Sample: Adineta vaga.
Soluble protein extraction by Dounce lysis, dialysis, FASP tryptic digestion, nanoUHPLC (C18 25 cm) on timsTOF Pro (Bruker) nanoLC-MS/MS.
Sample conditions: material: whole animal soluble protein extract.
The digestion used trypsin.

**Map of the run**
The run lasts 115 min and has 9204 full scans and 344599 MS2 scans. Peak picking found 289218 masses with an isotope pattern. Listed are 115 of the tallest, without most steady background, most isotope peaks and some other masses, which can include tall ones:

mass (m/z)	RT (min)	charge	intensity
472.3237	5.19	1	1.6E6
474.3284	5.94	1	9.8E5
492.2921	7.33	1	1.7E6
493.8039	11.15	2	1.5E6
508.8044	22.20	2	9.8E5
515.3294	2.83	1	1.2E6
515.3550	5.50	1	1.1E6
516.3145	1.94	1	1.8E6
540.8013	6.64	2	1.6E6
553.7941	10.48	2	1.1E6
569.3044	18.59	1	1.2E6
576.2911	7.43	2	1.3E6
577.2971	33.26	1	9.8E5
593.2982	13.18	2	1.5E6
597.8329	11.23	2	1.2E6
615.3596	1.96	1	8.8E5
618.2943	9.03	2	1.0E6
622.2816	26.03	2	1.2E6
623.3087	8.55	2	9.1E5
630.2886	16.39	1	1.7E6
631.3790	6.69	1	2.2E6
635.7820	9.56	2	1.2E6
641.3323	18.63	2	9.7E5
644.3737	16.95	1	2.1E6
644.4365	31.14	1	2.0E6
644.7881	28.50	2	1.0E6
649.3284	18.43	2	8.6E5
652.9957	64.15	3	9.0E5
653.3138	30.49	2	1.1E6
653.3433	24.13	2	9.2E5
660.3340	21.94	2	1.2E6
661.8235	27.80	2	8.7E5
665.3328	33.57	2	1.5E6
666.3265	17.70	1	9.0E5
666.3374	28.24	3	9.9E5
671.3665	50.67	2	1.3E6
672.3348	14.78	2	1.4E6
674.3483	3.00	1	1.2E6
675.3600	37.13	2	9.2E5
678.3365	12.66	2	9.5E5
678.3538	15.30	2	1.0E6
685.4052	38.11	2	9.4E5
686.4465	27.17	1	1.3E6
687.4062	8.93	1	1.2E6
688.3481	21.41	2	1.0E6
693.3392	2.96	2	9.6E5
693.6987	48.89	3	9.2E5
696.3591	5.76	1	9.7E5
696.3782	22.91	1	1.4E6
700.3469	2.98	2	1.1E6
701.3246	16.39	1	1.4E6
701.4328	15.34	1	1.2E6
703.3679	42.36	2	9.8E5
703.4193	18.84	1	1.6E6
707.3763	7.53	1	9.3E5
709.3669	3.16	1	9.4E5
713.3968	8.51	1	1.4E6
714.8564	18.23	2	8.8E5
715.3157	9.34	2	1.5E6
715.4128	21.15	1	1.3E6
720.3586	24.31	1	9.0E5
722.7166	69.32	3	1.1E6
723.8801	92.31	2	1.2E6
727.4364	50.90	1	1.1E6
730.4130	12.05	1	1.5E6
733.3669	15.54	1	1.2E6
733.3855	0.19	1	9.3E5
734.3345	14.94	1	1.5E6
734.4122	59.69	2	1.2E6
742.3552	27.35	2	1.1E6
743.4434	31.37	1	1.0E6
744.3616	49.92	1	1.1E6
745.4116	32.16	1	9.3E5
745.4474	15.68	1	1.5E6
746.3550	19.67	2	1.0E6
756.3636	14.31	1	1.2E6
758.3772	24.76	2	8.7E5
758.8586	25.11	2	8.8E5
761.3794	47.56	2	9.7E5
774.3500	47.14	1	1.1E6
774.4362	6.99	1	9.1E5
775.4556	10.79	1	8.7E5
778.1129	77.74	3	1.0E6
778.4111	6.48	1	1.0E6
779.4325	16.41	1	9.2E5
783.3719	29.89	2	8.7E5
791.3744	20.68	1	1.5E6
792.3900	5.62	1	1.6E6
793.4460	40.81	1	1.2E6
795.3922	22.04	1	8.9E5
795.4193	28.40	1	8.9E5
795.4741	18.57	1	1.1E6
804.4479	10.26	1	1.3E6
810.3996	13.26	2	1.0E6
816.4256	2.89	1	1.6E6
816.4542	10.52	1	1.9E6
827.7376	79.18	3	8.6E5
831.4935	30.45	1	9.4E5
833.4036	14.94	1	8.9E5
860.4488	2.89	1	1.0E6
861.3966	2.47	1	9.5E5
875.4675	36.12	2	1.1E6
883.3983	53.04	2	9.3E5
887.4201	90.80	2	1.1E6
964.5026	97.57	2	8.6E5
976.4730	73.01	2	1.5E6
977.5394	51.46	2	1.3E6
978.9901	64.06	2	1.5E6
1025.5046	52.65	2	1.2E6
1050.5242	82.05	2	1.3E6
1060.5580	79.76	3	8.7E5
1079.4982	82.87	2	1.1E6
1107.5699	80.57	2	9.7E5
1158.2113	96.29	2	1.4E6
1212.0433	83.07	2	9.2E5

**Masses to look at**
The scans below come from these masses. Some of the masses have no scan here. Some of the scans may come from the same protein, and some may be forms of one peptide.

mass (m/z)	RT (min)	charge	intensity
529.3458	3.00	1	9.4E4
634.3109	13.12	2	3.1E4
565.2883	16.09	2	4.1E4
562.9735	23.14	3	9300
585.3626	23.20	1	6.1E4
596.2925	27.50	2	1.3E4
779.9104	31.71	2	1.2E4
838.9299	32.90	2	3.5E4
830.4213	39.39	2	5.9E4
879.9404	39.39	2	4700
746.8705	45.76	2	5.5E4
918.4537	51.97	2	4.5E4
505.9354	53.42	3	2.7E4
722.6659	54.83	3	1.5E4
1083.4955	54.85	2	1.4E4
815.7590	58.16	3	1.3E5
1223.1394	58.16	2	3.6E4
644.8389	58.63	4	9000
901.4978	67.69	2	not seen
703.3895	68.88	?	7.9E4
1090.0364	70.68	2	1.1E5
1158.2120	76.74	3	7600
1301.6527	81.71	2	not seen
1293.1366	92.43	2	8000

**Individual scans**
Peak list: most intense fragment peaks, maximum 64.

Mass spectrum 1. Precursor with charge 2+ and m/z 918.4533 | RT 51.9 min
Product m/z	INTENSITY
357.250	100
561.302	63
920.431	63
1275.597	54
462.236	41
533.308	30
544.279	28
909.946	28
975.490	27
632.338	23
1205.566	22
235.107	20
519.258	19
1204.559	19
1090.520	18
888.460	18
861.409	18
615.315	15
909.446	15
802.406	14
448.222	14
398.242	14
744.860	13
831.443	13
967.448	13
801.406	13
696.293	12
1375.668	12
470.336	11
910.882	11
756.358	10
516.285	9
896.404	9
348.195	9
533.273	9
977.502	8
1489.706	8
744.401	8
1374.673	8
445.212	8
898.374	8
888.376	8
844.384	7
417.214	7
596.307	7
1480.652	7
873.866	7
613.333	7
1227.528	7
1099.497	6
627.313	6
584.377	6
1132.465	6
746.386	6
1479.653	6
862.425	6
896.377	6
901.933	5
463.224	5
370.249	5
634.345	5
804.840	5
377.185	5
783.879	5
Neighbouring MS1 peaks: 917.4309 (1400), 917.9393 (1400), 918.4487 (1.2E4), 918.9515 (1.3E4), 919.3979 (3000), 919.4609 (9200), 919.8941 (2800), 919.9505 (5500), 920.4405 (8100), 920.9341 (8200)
Peak identities: 235.107 b2, 348.195 b3, 357.250 y3, 398.242 int. AINV, 445.212 b4-NH3, 462.236 b4, 533.308 a5, 544.279 b5-NH3, 561.302 b5, 615.315 b6-NH3, 632.338 b6, 744.401 y6, 744.860 y14 2+, 746.386 b7, 801.406 y15 2+, 831.443 y7, 844.384 b8-NH3, 861.409 b8, 888.460 y8, 909.446 precursor-H2O 2+, 909.946 precursor-NH3 2+, 975.490 y9, 1090.520 y10, 1204.559 y11, 1205.566 y11 M+1, 1275.597 y12, 1374.673 y13, 1375.668 y13 M+1, 1479.653 b14, 1480.652 b14 M+1
Assignment: YAINVANDSGSC[Propionamide]NVPLK [moderate]

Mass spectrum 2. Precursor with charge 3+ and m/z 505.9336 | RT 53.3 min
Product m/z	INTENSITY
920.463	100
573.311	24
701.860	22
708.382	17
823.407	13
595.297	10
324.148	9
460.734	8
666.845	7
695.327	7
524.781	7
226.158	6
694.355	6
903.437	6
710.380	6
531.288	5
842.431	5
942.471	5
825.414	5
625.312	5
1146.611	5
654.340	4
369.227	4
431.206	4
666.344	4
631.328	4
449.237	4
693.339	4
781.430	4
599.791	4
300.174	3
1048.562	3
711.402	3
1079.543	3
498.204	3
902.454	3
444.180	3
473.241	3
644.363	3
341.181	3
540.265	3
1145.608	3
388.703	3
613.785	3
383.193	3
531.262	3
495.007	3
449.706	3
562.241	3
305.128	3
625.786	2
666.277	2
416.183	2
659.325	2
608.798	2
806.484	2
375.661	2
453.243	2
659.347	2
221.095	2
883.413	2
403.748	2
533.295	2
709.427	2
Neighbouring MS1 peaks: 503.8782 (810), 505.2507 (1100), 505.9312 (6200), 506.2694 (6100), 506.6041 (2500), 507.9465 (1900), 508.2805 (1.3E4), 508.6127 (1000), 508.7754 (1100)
Peak identities: 341.181 int. DPK, 431.206 y3-NH3, 460.734 y7 2+, 473.241 int. PDLF, 524.781 y8 2+, 573.311 y9 2+, 595.297 y4, 666.344 y11 2+, 693.339 y12-NH3 2+, 701.860 y12 2+, 708.382 y5, 823.407 y6, 902.454 y7-H2O, 903.437 y7-NH3, 920.463 y7, 1048.562 y8, 1145.608 y9
Assignment: IAADPKPDLFWSR [high]

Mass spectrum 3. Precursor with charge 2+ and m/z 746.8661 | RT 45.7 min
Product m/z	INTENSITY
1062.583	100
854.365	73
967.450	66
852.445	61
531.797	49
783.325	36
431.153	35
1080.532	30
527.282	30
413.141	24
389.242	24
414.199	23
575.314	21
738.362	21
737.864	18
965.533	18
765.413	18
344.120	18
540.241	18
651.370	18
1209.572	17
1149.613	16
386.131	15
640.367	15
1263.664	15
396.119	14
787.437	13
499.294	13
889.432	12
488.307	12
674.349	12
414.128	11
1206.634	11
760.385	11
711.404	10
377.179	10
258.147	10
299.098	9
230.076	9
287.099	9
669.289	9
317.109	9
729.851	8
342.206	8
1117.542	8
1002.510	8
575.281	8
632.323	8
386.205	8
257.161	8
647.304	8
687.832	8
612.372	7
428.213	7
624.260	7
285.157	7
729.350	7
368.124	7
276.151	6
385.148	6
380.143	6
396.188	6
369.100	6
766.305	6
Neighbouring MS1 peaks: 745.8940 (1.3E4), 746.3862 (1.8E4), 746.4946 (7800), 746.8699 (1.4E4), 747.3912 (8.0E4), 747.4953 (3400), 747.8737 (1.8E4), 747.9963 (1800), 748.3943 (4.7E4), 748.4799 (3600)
Peak identities: none
Assignment: unidentified

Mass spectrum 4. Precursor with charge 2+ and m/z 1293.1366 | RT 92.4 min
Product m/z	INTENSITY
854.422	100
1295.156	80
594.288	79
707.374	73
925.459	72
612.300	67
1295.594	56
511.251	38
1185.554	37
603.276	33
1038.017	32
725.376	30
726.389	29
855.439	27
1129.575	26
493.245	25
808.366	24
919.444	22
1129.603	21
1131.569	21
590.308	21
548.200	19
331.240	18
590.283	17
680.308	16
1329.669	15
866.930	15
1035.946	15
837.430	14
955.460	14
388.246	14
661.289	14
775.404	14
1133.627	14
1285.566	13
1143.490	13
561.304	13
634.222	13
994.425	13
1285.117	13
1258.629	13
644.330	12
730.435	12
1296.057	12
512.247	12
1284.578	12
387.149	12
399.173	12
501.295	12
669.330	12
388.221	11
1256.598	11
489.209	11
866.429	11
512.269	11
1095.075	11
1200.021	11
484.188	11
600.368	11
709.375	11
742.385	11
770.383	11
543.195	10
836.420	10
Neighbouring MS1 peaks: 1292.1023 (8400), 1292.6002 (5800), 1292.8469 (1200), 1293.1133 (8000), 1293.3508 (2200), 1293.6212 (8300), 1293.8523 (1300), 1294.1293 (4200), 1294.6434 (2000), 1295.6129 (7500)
Peak identities: 493.245 b5-H2O, 511.251 b5, 590.308 y4, 594.288 b6-H2O, 612.300 b6, 707.374 b7-H2O, 725.376 b7, 836.420 b8-H2O, 854.422 b8, 866.429 y15 2+, 866.930 y15 2+ M+1, 919.444 y7, 925.459 b9, 1038.017 y18 2+, 1129.575 y9, 1256.598 b12, 1258.629 y10, 1329.669 y11
Assignment: [Gln->pyro-Glu]-QGQTITLEAPYAAEPLPTMTWQR [high]

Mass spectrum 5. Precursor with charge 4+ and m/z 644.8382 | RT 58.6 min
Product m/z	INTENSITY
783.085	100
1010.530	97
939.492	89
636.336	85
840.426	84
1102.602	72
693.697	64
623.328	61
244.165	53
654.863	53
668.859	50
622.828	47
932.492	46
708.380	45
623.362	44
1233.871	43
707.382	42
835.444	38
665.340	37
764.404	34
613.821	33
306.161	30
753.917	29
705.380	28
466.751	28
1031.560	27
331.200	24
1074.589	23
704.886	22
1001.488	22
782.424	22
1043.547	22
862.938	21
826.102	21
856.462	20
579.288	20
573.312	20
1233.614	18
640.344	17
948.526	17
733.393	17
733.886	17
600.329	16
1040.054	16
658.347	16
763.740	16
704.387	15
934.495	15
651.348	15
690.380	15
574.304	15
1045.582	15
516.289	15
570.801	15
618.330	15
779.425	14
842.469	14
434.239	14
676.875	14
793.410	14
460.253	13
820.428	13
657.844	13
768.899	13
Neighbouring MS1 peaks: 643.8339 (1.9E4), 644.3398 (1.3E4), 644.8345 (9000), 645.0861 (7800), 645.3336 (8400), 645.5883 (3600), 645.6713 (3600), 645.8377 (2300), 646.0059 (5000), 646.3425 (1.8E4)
Peak identities: 244.165 y2, 331.200 y3, 460.253 y4-H2O, 466.751 b9-H2O 2+, 574.304 y11 2+, 613.821 y12-H2O 2+, 618.330 y6-H2O, 622.828 y12 2+, 623.328 y12 2+ M+1, 636.336 y6, 640.344 precursor-H2O 4+, 657.844 b13-H2O 2+, 658.347 y13 2+, 693.697 y20 3+, 763.740 y22 3+, 835.444 b8-H2O, 840.426 y8, 932.492 b9-H2O, 939.492 y9, 1010.530 y10, 1040.054 y20 2+
Assignment: TEGPIQARPPDVAPHAVGFSAFSPK [high]

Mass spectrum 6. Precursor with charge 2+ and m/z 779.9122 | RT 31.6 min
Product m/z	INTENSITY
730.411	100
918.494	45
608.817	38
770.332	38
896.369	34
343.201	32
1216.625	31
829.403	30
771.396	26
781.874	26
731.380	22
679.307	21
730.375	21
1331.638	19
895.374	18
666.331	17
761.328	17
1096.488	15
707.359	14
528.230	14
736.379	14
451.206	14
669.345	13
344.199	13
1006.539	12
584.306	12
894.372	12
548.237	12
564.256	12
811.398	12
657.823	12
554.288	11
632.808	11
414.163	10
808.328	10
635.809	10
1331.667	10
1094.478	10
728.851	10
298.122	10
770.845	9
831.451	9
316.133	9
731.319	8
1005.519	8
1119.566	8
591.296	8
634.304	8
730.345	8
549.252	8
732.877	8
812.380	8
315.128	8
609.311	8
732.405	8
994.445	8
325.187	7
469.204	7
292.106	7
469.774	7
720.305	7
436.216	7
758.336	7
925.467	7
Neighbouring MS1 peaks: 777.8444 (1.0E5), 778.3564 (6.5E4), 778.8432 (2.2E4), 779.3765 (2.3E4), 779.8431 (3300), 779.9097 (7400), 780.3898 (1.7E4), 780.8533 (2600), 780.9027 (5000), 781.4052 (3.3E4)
Peak identities: none
Assignment: none found

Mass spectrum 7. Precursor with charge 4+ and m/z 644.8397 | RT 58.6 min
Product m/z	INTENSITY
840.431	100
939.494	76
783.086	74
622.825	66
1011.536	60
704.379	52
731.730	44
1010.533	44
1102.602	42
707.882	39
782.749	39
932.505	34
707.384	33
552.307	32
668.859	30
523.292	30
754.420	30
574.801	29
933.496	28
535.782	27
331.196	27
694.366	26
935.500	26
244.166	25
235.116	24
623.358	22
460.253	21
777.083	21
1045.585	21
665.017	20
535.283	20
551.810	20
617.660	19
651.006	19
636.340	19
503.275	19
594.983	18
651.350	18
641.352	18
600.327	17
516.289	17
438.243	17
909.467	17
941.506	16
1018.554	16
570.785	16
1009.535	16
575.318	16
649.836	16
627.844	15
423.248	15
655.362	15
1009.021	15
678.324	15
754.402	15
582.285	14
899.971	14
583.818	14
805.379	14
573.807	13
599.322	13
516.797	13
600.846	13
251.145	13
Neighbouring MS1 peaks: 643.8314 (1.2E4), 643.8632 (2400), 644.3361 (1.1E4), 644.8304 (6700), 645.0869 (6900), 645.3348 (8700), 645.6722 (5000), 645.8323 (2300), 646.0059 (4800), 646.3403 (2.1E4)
The same precursor as scan 5 and at about the same time. Recurring here: that scan's y2, y3, y6, y8, y9, y10 and y12 2+.
Peak identities: 244.166 y2, 331.196 y3, 460.253 y4-H2O, 622.825 y12 2+, 636.340 y6, 649.836 y13-NH3 2+, 651.006 y19 3+, 707.882 y14 2+, 782.749 y23 3+, 783.086 y23 3+ M+1, 840.431 y8, 932.505 b9-H2O, 933.496 b9-NH3, 939.494 y9, 1010.533 y10
Assignment: TEGPIQARPPDVAPHAVGFSAFSPK [high]

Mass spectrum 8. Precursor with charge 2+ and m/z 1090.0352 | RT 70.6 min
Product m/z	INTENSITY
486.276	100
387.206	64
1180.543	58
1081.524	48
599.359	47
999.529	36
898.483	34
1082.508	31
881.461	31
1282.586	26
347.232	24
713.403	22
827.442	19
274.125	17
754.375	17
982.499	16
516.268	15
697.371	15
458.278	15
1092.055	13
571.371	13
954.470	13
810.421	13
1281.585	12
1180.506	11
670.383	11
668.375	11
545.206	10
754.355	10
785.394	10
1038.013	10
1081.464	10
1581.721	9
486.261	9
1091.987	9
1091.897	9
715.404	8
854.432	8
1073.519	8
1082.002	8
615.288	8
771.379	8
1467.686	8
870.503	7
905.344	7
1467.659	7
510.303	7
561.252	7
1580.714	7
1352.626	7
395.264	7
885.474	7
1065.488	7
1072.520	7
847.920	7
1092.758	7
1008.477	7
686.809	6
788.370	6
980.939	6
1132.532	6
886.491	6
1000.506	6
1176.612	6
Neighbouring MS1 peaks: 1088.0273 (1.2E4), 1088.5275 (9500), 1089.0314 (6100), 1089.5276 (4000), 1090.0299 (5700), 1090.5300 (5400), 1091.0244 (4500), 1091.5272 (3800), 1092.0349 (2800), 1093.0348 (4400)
Peak identities: 274.125 b2, 347.232 y3, 387.206 b3, 458.278 a4, 486.276 b4, 599.359 b5, 713.403 b6, 754.355 y6, 810.421 b7-NH3, 827.442 b7, 881.461 b8-NH3, 898.483 b8, 982.499 b9-NH3, 999.529 b9, 1065.488 y9-H2O, 1081.524 precursor-NH3 2+, 1180.543 y10, 1281.585 y11, 1352.626 y12, 1580.714 y14, 1581.721 y14 M+1
Assignment: C[Carbamidomethyl]ILVINNATPDDVDEYSIK [very high]

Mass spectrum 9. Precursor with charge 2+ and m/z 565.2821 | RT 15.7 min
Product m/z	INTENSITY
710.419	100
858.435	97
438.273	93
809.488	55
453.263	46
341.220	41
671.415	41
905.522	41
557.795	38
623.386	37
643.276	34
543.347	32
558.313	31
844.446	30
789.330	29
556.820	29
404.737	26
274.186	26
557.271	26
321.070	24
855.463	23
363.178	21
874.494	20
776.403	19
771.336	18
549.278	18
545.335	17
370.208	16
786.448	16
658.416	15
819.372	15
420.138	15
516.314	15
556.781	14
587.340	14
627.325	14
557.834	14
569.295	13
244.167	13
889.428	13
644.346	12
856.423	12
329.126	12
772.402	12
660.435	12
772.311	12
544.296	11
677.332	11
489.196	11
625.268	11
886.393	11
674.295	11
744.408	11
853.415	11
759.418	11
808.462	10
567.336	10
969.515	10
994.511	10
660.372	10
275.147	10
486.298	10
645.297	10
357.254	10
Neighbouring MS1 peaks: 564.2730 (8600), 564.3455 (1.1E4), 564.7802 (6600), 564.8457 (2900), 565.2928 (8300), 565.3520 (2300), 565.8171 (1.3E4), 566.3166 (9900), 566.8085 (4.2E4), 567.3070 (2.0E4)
Peak identities: 244.167 y2, 321.070 b2, 341.220 y3, 370.208 int. SGKP, 420.138 b3, 438.273 y4, 623.386 y6, 710.419 y7, 771.336 b7-H2O, 772.311 b7-NH3, 789.330 b7, 809.488 y8, 886.393 b8, 969.515 y9
Assignment: C[Carbamidomethyl]C[Carbamidomethyl]VSGKPPPK [very high]

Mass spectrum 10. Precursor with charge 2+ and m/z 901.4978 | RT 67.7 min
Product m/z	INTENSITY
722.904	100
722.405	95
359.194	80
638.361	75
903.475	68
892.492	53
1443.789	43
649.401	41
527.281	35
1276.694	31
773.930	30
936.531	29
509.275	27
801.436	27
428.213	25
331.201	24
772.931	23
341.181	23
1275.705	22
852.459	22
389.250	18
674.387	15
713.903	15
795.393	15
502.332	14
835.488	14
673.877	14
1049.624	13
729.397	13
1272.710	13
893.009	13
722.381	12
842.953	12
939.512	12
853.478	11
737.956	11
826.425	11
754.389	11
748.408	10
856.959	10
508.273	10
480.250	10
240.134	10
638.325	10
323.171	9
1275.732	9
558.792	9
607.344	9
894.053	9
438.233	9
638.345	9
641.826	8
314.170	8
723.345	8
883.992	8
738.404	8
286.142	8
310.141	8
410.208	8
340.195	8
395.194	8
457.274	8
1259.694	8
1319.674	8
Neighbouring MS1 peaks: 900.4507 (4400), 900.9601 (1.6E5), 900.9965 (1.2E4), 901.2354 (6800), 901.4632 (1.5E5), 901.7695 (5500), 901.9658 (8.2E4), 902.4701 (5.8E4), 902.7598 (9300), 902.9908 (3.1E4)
Peak identities: 240.134 b3-H2O, 331.201 a4, 341.181 b4-H2O, 359.194 b4, 389.250 y3, 395.194 int. PAPE, 438.233 b5-H2O, 502.332 y4, 508.273 int. PAPEI, 509.275 b6-H2O, 527.281 b6, 638.361 y10 2+, 649.401 y5, 673.877 y11 2+, 713.903 y12-NH3 2+, 722.405 y12 2+, 722.904 y12 2+ M+1, 772.931 y13 2+, 801.436 y14 2+, 835.488 y6, 842.953 y15-H2O 2+, 892.492 precursor-H2O 2+, 936.531 y7, 1049.624 y8, 1275.705 y10, 1443.789 y12
Assignment: VTGTPAPEITWFLNKK [very high]

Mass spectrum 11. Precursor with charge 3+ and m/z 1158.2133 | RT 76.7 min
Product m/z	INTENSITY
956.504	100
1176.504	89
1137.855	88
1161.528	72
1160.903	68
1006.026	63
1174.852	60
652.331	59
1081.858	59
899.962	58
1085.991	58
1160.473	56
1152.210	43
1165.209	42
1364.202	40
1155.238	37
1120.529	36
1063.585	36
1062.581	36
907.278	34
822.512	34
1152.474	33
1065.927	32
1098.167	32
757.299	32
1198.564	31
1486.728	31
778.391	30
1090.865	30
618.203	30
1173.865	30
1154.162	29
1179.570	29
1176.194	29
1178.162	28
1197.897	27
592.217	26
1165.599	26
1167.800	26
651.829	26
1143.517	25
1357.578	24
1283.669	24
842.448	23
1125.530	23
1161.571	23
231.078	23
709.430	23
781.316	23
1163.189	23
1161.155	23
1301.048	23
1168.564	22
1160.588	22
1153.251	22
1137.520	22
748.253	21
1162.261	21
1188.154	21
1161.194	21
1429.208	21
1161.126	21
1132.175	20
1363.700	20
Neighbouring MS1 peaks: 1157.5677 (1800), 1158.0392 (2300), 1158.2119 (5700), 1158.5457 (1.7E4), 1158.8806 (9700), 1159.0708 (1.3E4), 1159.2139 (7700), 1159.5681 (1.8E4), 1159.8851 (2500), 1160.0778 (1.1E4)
Peak identities: 618.203 b6, 651.829 y12 2+, 842.448 y16 2+, 899.962 y17 2+, 907.278 b8, 956.504 y18 2+, 1062.581 y20 2+, 1081.858 y30 3+, 1085.991 b20 2+, 1125.530 b21-H2O 2+, 1152.210 precursor-H2O 3+, 1161.126 y22-NH3 2+, 1363.700 y25 2+, 1364.202 y25 2+ M+1
Assignment: NDSGEDEC[Carbamidomethyl]DIDVIVLDKPGVPEGPLETTETTK [high]

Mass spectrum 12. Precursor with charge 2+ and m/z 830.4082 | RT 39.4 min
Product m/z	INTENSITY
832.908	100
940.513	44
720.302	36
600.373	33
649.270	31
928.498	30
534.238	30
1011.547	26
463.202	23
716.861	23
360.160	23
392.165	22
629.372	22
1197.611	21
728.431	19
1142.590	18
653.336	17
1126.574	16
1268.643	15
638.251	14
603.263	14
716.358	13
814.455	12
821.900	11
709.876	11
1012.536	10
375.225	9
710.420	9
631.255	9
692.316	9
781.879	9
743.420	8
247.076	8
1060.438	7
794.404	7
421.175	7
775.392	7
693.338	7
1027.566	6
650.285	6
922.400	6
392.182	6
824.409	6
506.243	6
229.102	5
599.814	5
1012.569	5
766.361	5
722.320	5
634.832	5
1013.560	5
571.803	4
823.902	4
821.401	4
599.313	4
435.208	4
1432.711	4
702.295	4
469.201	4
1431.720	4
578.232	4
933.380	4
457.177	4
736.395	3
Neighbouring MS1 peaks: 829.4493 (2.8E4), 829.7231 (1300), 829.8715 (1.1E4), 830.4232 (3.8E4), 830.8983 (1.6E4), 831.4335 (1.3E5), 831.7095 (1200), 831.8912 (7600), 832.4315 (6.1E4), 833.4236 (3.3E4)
Peak identities: 229.102 b2, 375.225 y3, 392.165 b3, 421.175 int. YAAD, 435.208 a4, 463.202 b4, 506.243 a5, 534.238 b5, 599.313 y11 2+, 599.814 y11 2+ M+1, 600.373 y5, 631.255 b6-H2O, 634.832 y12 2+, 649.270 b6, 702.295 b7-H2O, 710.420 y6-H2O, 716.358 y13 2+, 716.861 y13 2+ M+1, 720.302 b7, 728.431 y6, 781.879 y14 2+, 821.401 precursor-H2O 2+, 821.900 precursor-NH3 2+, 940.513 y8, 1011.547 y9, 1060.438 b10, 1126.574 y10, 1197.611 y11, 1268.643 y12, 1431.720 y13, 1432.711 y13 M+1
Assignment: PMYAADAPDQPKVEK [very high]

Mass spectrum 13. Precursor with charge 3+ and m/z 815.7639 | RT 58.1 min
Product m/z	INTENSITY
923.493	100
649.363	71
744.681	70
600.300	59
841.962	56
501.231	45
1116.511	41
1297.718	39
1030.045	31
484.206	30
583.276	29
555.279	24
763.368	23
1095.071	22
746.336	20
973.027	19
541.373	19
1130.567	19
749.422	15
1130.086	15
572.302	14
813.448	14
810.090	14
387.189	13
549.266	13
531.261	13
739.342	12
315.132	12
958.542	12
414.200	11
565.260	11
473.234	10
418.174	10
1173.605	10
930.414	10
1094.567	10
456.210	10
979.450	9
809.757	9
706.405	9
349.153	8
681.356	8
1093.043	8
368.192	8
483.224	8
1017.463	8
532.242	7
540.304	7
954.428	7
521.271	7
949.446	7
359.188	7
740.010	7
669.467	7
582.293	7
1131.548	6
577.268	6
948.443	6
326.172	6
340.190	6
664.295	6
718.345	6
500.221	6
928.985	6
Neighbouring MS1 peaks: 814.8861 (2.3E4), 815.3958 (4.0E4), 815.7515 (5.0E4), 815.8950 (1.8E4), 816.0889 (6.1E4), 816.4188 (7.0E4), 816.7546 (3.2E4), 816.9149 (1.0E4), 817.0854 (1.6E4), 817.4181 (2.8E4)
Peak identities: 315.132 int. AEN, 349.153 int. YGQ, 387.189 b4, 418.174 int. C[Carbamidomethyl]EK, 473.234 a5, 483.224 b5-H2O, 484.206 b5-NH3, 500.221 int. PLEC[Carbamidomethyl], 501.231 b5, 541.373 y5, 649.363 y11 2+, 669.467 y6, 809.757 precursor-H2O 3+, 810.090 precursor-NH3 3+, 958.542 y8, 973.027 y17 2+, 1030.045 y18 2+, 1094.567 y19 2+, 1095.071 y19 2+ M+1, 1130.086 y20 2+, 1173.605 y21 2+, 1297.718 y11
Assignment: VSAENLYGQSVPLEC[Carbamidomethyl]EKPIIAK [high]

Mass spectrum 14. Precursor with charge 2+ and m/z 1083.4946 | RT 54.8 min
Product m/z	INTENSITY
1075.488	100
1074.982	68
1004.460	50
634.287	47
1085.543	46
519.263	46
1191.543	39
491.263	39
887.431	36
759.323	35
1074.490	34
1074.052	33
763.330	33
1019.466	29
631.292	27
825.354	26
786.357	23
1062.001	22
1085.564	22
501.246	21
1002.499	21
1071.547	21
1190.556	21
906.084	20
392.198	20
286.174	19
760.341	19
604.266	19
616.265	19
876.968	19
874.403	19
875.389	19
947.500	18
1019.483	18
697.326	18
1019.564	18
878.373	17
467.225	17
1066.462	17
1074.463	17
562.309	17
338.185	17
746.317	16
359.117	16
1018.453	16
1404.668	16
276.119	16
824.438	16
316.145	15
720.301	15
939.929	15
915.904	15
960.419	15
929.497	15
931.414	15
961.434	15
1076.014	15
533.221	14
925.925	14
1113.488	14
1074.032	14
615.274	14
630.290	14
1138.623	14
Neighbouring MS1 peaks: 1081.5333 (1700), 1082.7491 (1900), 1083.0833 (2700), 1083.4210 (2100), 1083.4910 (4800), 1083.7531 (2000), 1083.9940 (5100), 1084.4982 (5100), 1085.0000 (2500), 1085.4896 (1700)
Peak identities: 338.185 y2, 467.225 y3, 491.263 a5, 501.246 b5-H2O, 519.263 b5, 630.290 y4, 634.287 b6, 760.341 b14-NH3 2+, 763.330 b7, 887.431 y6, 1004.460 y16 2+, 1074.490 precursor-H2O 2+, 1074.982 precursor-NH3 2+, 1075.488 precursor-NH3 2+ M+1, 1190.556 y9
Assignment: GTNFVDENVTAMKEYEYR [very high]

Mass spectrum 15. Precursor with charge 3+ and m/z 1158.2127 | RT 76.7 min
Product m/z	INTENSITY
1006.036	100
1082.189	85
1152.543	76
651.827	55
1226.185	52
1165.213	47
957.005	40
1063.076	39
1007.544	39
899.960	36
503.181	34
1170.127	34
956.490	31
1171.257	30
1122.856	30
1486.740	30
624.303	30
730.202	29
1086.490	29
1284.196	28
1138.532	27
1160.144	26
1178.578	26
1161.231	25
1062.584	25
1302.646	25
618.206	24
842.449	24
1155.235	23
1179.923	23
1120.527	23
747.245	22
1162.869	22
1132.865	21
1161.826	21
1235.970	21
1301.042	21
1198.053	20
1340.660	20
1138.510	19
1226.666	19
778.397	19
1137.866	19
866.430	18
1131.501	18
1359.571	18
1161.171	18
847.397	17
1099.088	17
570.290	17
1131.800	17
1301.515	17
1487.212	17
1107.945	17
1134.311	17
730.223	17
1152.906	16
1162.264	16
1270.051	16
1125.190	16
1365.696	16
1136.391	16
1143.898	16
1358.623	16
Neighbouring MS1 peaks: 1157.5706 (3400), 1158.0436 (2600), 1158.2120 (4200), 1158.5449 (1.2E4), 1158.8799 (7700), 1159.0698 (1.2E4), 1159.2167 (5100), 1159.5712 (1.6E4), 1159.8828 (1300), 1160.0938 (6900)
The same precursor as scan 11 and at about the same time. Shared peaks include scan 11's b6, y12 2+, y16 2+, y17 2+, y18 2+ and y20 2+.
Peak identities: 503.181 b5, 618.206 b6, 651.827 y12 2+, 730.223 b7-NH3, 747.245 b7, 778.397 y15 2+, 842.449 y16 2+, 899.960 y17 2+, 956.490 y18 2+, 1006.036 y19 2+, 1062.584 y20 2+, 1152.543 precursor-NH3 3+, 1226.185 y23 2+, 1302.646 y12
Assignment: NDSGEDEC[Carbamidomethyl]DIDVIVLDKPGVPEGPLETTETTK [high]

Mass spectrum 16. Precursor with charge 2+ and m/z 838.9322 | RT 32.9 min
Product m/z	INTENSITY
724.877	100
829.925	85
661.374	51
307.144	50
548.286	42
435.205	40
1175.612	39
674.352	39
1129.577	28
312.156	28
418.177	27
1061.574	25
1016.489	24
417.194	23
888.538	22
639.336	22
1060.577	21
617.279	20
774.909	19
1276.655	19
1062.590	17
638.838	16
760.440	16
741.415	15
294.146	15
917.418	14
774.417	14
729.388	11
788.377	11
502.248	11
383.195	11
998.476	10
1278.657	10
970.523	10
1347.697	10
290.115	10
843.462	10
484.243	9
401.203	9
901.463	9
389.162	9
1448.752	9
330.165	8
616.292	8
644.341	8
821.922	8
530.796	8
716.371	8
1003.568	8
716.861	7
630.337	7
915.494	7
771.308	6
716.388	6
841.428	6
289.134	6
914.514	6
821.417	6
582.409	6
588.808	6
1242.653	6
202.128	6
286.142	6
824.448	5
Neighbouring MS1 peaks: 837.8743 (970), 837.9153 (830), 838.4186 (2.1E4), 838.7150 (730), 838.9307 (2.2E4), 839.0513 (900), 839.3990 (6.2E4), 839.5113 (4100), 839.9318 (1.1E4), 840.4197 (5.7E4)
Peak identities: none
Assignment: no reliable match

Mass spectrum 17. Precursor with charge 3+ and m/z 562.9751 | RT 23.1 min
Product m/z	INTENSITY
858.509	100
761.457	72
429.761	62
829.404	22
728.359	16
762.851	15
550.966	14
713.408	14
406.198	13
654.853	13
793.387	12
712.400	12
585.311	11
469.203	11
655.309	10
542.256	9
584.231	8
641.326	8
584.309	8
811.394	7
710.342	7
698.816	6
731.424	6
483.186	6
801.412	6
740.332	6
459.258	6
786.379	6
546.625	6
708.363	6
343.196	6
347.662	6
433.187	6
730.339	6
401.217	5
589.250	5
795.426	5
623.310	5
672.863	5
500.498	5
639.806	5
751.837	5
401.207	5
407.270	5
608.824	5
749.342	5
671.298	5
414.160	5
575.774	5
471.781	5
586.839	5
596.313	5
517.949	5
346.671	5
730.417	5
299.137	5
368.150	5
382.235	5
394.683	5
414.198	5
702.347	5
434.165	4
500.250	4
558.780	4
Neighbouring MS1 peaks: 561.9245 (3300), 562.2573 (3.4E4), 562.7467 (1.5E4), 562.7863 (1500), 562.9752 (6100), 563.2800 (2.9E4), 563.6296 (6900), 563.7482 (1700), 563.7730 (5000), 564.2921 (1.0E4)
Peak identities: 299.137 int. P[Oxidation]NA, 343.196 b3, 406.198 b8-H2O 2+, 414.160 int. DP[Oxidation]NA, 429.761 y7 2+, 584.309 int. PPEFL, 623.310 b6-H2O, 641.326 b6, 672.863 y12 2+, 710.342 b7-H2O, 712.400 int. PPEFLK, 728.359 b7, 761.457 y6, 801.412 a8, 811.394 b8-H2O, 829.404 b8, 858.509 y7
Assignment: VKDP[Oxidation]NASTPPEFLKK [low]

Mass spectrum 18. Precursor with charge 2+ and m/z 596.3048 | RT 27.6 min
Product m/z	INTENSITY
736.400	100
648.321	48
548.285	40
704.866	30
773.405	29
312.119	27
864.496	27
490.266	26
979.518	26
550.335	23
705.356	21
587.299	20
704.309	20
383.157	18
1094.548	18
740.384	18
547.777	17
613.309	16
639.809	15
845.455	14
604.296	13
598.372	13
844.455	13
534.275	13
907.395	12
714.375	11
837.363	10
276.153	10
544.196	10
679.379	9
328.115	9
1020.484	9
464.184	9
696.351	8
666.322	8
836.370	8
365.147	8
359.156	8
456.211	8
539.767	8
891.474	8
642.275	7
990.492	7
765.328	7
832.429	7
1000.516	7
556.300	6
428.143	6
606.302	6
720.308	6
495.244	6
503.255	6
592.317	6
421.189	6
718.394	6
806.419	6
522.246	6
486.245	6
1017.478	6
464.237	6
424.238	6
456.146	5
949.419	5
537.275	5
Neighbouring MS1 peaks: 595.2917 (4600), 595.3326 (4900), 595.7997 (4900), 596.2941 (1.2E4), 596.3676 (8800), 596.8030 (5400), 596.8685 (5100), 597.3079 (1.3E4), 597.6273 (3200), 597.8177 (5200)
Peak identities: 328.115 b3, 359.156 int. DDK, 424.238 y7-NH3 2+, 456.211 b4, 490.266 y8 2+, 547.777 y9 2+, 550.335 y4, 587.299 precursor-H2O 2+, 642.275 b6, 679.379 y5, 718.394 y6-H2O, 736.400 y6, 864.496 y7, 979.518 y8, 1017.478 b9, 1094.548 y9
Assignment: PDDKGEYIVR [very high]

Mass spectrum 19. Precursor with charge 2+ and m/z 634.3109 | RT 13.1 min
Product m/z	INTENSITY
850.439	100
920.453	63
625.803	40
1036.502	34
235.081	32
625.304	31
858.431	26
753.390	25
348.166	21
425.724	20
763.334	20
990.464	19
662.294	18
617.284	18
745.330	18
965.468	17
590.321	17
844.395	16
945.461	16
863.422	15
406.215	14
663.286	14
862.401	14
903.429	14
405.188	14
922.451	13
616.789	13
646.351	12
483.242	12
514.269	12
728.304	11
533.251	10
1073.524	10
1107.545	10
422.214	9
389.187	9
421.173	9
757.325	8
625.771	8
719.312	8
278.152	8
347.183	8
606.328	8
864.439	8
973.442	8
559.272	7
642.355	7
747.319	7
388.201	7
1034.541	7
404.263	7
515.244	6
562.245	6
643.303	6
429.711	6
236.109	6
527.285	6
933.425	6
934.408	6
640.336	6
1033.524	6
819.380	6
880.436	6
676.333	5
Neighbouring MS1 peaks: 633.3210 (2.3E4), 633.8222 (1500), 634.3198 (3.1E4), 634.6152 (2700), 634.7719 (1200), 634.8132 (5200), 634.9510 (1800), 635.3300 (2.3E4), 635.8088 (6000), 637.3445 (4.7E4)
Peak identities: 235.081 b2, 278.152 y2, 348.166 b3, 388.201 y3-H2O, 389.187 y3-NH3, 405.188 b4, 406.215 y3, 515.244 b5-H2O, 533.251 b5, 606.328 y5, 625.304 precursor-H2O 2+, 625.803 precursor-NH3 2+, 662.294 b6, 745.330 b7-H2O, 763.334 b7, 844.395 b8-H2O, 862.401 b8, 863.422 y7, 903.429 y8-NH3, 920.453 y8, 973.442 b9-NH3, 990.464 b9, 1033.524 y9
Assignment: N[Ammonia-loss]HLGQETVQMK [moderate]

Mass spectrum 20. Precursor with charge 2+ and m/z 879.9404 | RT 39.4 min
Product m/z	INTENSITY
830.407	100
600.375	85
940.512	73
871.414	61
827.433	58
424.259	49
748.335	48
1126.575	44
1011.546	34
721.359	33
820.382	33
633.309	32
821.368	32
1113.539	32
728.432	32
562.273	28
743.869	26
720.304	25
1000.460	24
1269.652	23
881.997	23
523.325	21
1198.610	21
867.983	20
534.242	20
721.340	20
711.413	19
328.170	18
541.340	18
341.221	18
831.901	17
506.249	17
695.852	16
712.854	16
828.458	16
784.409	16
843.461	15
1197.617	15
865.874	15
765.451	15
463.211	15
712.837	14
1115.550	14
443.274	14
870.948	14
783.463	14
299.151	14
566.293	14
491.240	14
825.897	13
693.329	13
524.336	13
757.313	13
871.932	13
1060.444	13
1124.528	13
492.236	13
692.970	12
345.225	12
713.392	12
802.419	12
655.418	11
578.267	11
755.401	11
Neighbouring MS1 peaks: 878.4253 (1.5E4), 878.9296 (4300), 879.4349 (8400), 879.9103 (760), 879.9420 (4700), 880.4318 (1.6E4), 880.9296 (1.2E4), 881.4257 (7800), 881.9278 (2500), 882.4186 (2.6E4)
Compared with scan 12, the neutral mass is about 99.06 Da heavier. Recurring here: that scan's y5, y6, y8, y9, y10 and y11. Moved by the same mass: scan 12's b2 to 328.170 (b3 here), b3 to 491.240 (b4 here), b4 to 562.273 (b5 here), b5 to 633.309 (b6 here), b6 to 748.335 (b7 here).
Peak identities: 328.170 b3, 491.240 b4, 534.242 int. PMYAA, 562.273 b5, 566.293 int. PDQPK, 600.375 y5, 633.309 b6, 711.413 y6-NH3, 728.432 y6, 748.335 b7, 830.407 y15 2+, 843.461 y7, 870.948 precursor-H2O 2+, 940.512 y8, 1011.546 y9, 1126.575 y10, 1197.617 y11
Assignment: VPMYAADAPDQPKVEK [very high]

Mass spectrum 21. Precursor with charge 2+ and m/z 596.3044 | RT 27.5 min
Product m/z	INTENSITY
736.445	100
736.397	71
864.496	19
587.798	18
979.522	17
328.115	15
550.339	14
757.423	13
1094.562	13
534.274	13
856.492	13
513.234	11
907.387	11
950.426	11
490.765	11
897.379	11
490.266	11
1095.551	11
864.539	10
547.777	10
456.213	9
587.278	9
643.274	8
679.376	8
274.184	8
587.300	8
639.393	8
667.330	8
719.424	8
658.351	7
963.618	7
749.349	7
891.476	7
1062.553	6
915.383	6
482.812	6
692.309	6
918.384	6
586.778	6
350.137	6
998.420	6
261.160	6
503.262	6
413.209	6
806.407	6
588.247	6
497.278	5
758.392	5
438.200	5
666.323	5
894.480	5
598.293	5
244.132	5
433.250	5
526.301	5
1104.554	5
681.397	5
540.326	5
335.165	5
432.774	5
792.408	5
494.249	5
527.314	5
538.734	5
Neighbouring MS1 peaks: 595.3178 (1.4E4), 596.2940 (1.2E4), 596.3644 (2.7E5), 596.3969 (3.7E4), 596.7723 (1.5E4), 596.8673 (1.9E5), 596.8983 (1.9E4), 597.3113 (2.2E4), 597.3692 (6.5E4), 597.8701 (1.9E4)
Same precursor as scan 18 and at about the same time. Recurring here: that scan's y4, y5, y6, y7, y8, y8 2+, y9 and y9 2+.
Peak identities: 274.184 y2, 328.115 b3, 350.137 int. GEY, 438.200 b4-H2O, 456.213 b4, 490.266 y8 2+, 490.765 y8 2+ M+1, 513.234 b5, 547.777 y9 2+, 550.339 y4, 587.300 precursor-H2O 2+, 587.798 precursor-NH3 2+, 679.376 y5, 736.397 y6, 864.496 y7, 979.522 y8, 1094.562 y9
Assignment: PDDKGEYIVR [very high]

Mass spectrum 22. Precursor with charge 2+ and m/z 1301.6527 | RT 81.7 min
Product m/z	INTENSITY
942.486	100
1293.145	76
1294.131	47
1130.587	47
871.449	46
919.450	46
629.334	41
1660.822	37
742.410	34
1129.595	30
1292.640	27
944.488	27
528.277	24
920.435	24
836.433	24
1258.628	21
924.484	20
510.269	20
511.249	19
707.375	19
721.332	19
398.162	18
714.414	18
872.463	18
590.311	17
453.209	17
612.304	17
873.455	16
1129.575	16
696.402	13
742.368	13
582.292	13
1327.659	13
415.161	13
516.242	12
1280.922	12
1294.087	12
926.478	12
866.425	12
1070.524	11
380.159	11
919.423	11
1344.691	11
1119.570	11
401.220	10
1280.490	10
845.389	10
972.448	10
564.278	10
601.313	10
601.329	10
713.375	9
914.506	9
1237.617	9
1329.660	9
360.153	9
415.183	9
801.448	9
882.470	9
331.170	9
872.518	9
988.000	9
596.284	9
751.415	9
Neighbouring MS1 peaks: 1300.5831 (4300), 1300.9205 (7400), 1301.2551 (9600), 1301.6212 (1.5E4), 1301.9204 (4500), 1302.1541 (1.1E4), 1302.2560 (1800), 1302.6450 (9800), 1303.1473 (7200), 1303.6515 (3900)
Against scan 4, this peptide measures about 17.03 Da heavier. Recurring here: scan 4's y4, y7, y9, y10, y11 and y15 2+. Shifted by that mass: that scan's b5 to 528.277, b6 to 629.334, b7 to 742.410, b8 to 871.449, b9 to 942.486.
Peak identities: 398.162 b4-NH3, 510.269 b5-H2O, 511.249 b5-NH3, 528.277 b5, 590.311 y4, 601.329 a6, 612.304 b6-NH3, 629.334 b6, 714.414 a7, 721.332 y5, 742.410 b7, 866.425 y15 2+, 871.449 b8, 919.450 y7, 924.484 b9-H2O, 942.486 b9, 1129.575 y9, 1237.617 y22 2+, 1258.628 y10, 1292.640 precursor-H2O 2+, 1293.145 precursor-NH3 2+, 1327.659 b13-NH3, 1329.660 y11, 1344.691 b13, 1660.822 y14
Assignment: QGQTITLEAPYAAEPLPTMTWQR [very high]

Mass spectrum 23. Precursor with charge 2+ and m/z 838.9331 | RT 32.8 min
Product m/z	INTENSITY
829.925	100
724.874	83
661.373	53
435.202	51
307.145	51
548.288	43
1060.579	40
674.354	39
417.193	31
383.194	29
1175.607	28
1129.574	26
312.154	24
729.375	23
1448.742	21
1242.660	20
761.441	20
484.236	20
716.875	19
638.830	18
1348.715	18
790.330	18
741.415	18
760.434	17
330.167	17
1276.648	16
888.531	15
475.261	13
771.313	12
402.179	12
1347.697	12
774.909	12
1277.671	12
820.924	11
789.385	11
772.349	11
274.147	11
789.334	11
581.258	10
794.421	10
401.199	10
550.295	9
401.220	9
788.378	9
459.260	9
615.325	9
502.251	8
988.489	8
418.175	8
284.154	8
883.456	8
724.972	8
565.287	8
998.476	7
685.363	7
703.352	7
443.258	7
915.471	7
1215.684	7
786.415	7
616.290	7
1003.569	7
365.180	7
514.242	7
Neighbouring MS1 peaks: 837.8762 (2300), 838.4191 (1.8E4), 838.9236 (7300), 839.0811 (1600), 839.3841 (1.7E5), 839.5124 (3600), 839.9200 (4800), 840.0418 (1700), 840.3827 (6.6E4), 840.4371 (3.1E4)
Peak identities: none
Assignment: not identified

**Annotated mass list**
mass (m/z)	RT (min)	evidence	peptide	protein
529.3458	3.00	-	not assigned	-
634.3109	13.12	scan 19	N[Ammonia-loss]HLGQETVQMK (uncertain)	a variant or close relative of non-specific serine/threonine protein kinase (A0A813X2V2), if the peptide is right
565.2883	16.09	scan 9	C[Carbamidomethyl]C[Carbamidomethyl]VSGKPPPK	a variant or close relative of non-specific serine/threonine protein kinase (A0A813X2V2)
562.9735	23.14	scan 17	VKDP[Oxidation]NASTPPEFLKK (only a guess)	a variant or close relative of non-specific serine/threonine protein kinase (A0A813X2V2), if the peptide is right
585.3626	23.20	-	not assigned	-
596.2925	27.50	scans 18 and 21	PDDKGEYIVR	a variant or close relative of non-specific serine/threonine protein kinase (A0A813X2V2)
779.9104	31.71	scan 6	not assigned	-
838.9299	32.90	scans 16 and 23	not assigned	-
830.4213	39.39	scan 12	PMYAADAPDQPKVEK	a variant or close relative of non-specific serine/threonine protein kinase (A0A813X2V2)
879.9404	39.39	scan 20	VPMYAADAPDQPKVEK	a variant or close relative of non-specific serine/threonine protein kinase (A0A813X2V2)
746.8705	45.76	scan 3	not assigned	-
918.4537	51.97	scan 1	YAINVANDSGSC[Propionamide]NVPLK (uncertain)	a variant or close relative of non-specific serine/threonine protein kinase (A0A813X2V2), if the peptide is right
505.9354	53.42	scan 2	IAADPKPDLFWSR	a variant or close relative of non-specific serine/threonine protein kinase (A0A813X2V2)
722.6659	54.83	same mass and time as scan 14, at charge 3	GTNFVDENVTAMKEYEYR	a variant or close relative of non-specific serine/threonine protein kinase (A0A813X2V2)
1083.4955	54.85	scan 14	GTNFVDENVTAMKEYEYR	a variant or close relative of non-specific serine/threonine protein kinase (A0A813X2V2)
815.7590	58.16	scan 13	VSAENLYGQSVPLEC[Carbamidomethyl]EKPIIAK	a variant or close relative of non-specific serine/threonine protein kinase (A0A813X2V2)
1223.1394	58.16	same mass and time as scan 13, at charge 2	VSAENLYGQSVPLEC[Carbamidomethyl]EKPIIAK	a variant or close relative of non-specific serine/threonine protein kinase (A0A813X2V2)
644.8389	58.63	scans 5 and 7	TEGPIQARPPDVAPHAVGFSAFSPK	a variant or close relative of non-specific serine/threonine protein kinase (A0A813X2V2)
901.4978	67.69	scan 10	VTGTPAPEITWFLNKK	a variant or close relative of non-specific serine/threonine protein kinase (A0A813X2V2)
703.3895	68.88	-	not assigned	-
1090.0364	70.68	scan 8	C[Carbamidomethyl]ILVINNATPDDVDEYSIK	a variant or close relative of non-specific serine/threonine protein kinase (A0A813X2V2)
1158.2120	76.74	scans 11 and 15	NDSGEDEC[Carbamidomethyl]DIDVIVLDKPGVPEGPLETTETTK	a variant or close relative of non-specific serine/threonine protein kinase (A0A813X2V2)
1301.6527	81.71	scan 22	QGQTITLEAPYAAEPLPTMTWQR	a variant or close relative of non-specific serine/threonine protein kinase (A0A813X2V2)
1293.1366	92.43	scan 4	[Gln->pyro-Glu]-QGQTITLEAPYAAEPLPTMTWQR	a variant or close relative of non-specific serine/threonine protein kinase (A0A813X2V2)

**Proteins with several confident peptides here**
- Scans 2, 4, 5, 7, 8, 9, 10, 11, 12, 13, 14, 15, 18, 20, 21 and 22: 12 peptides of non-specific serine/threonine protein kinase (EDS130_LOCUS7710, A0A813X2V2, Adineta ricciae) or of its close relatives. Scans 1, 17 and 19 may belong here too.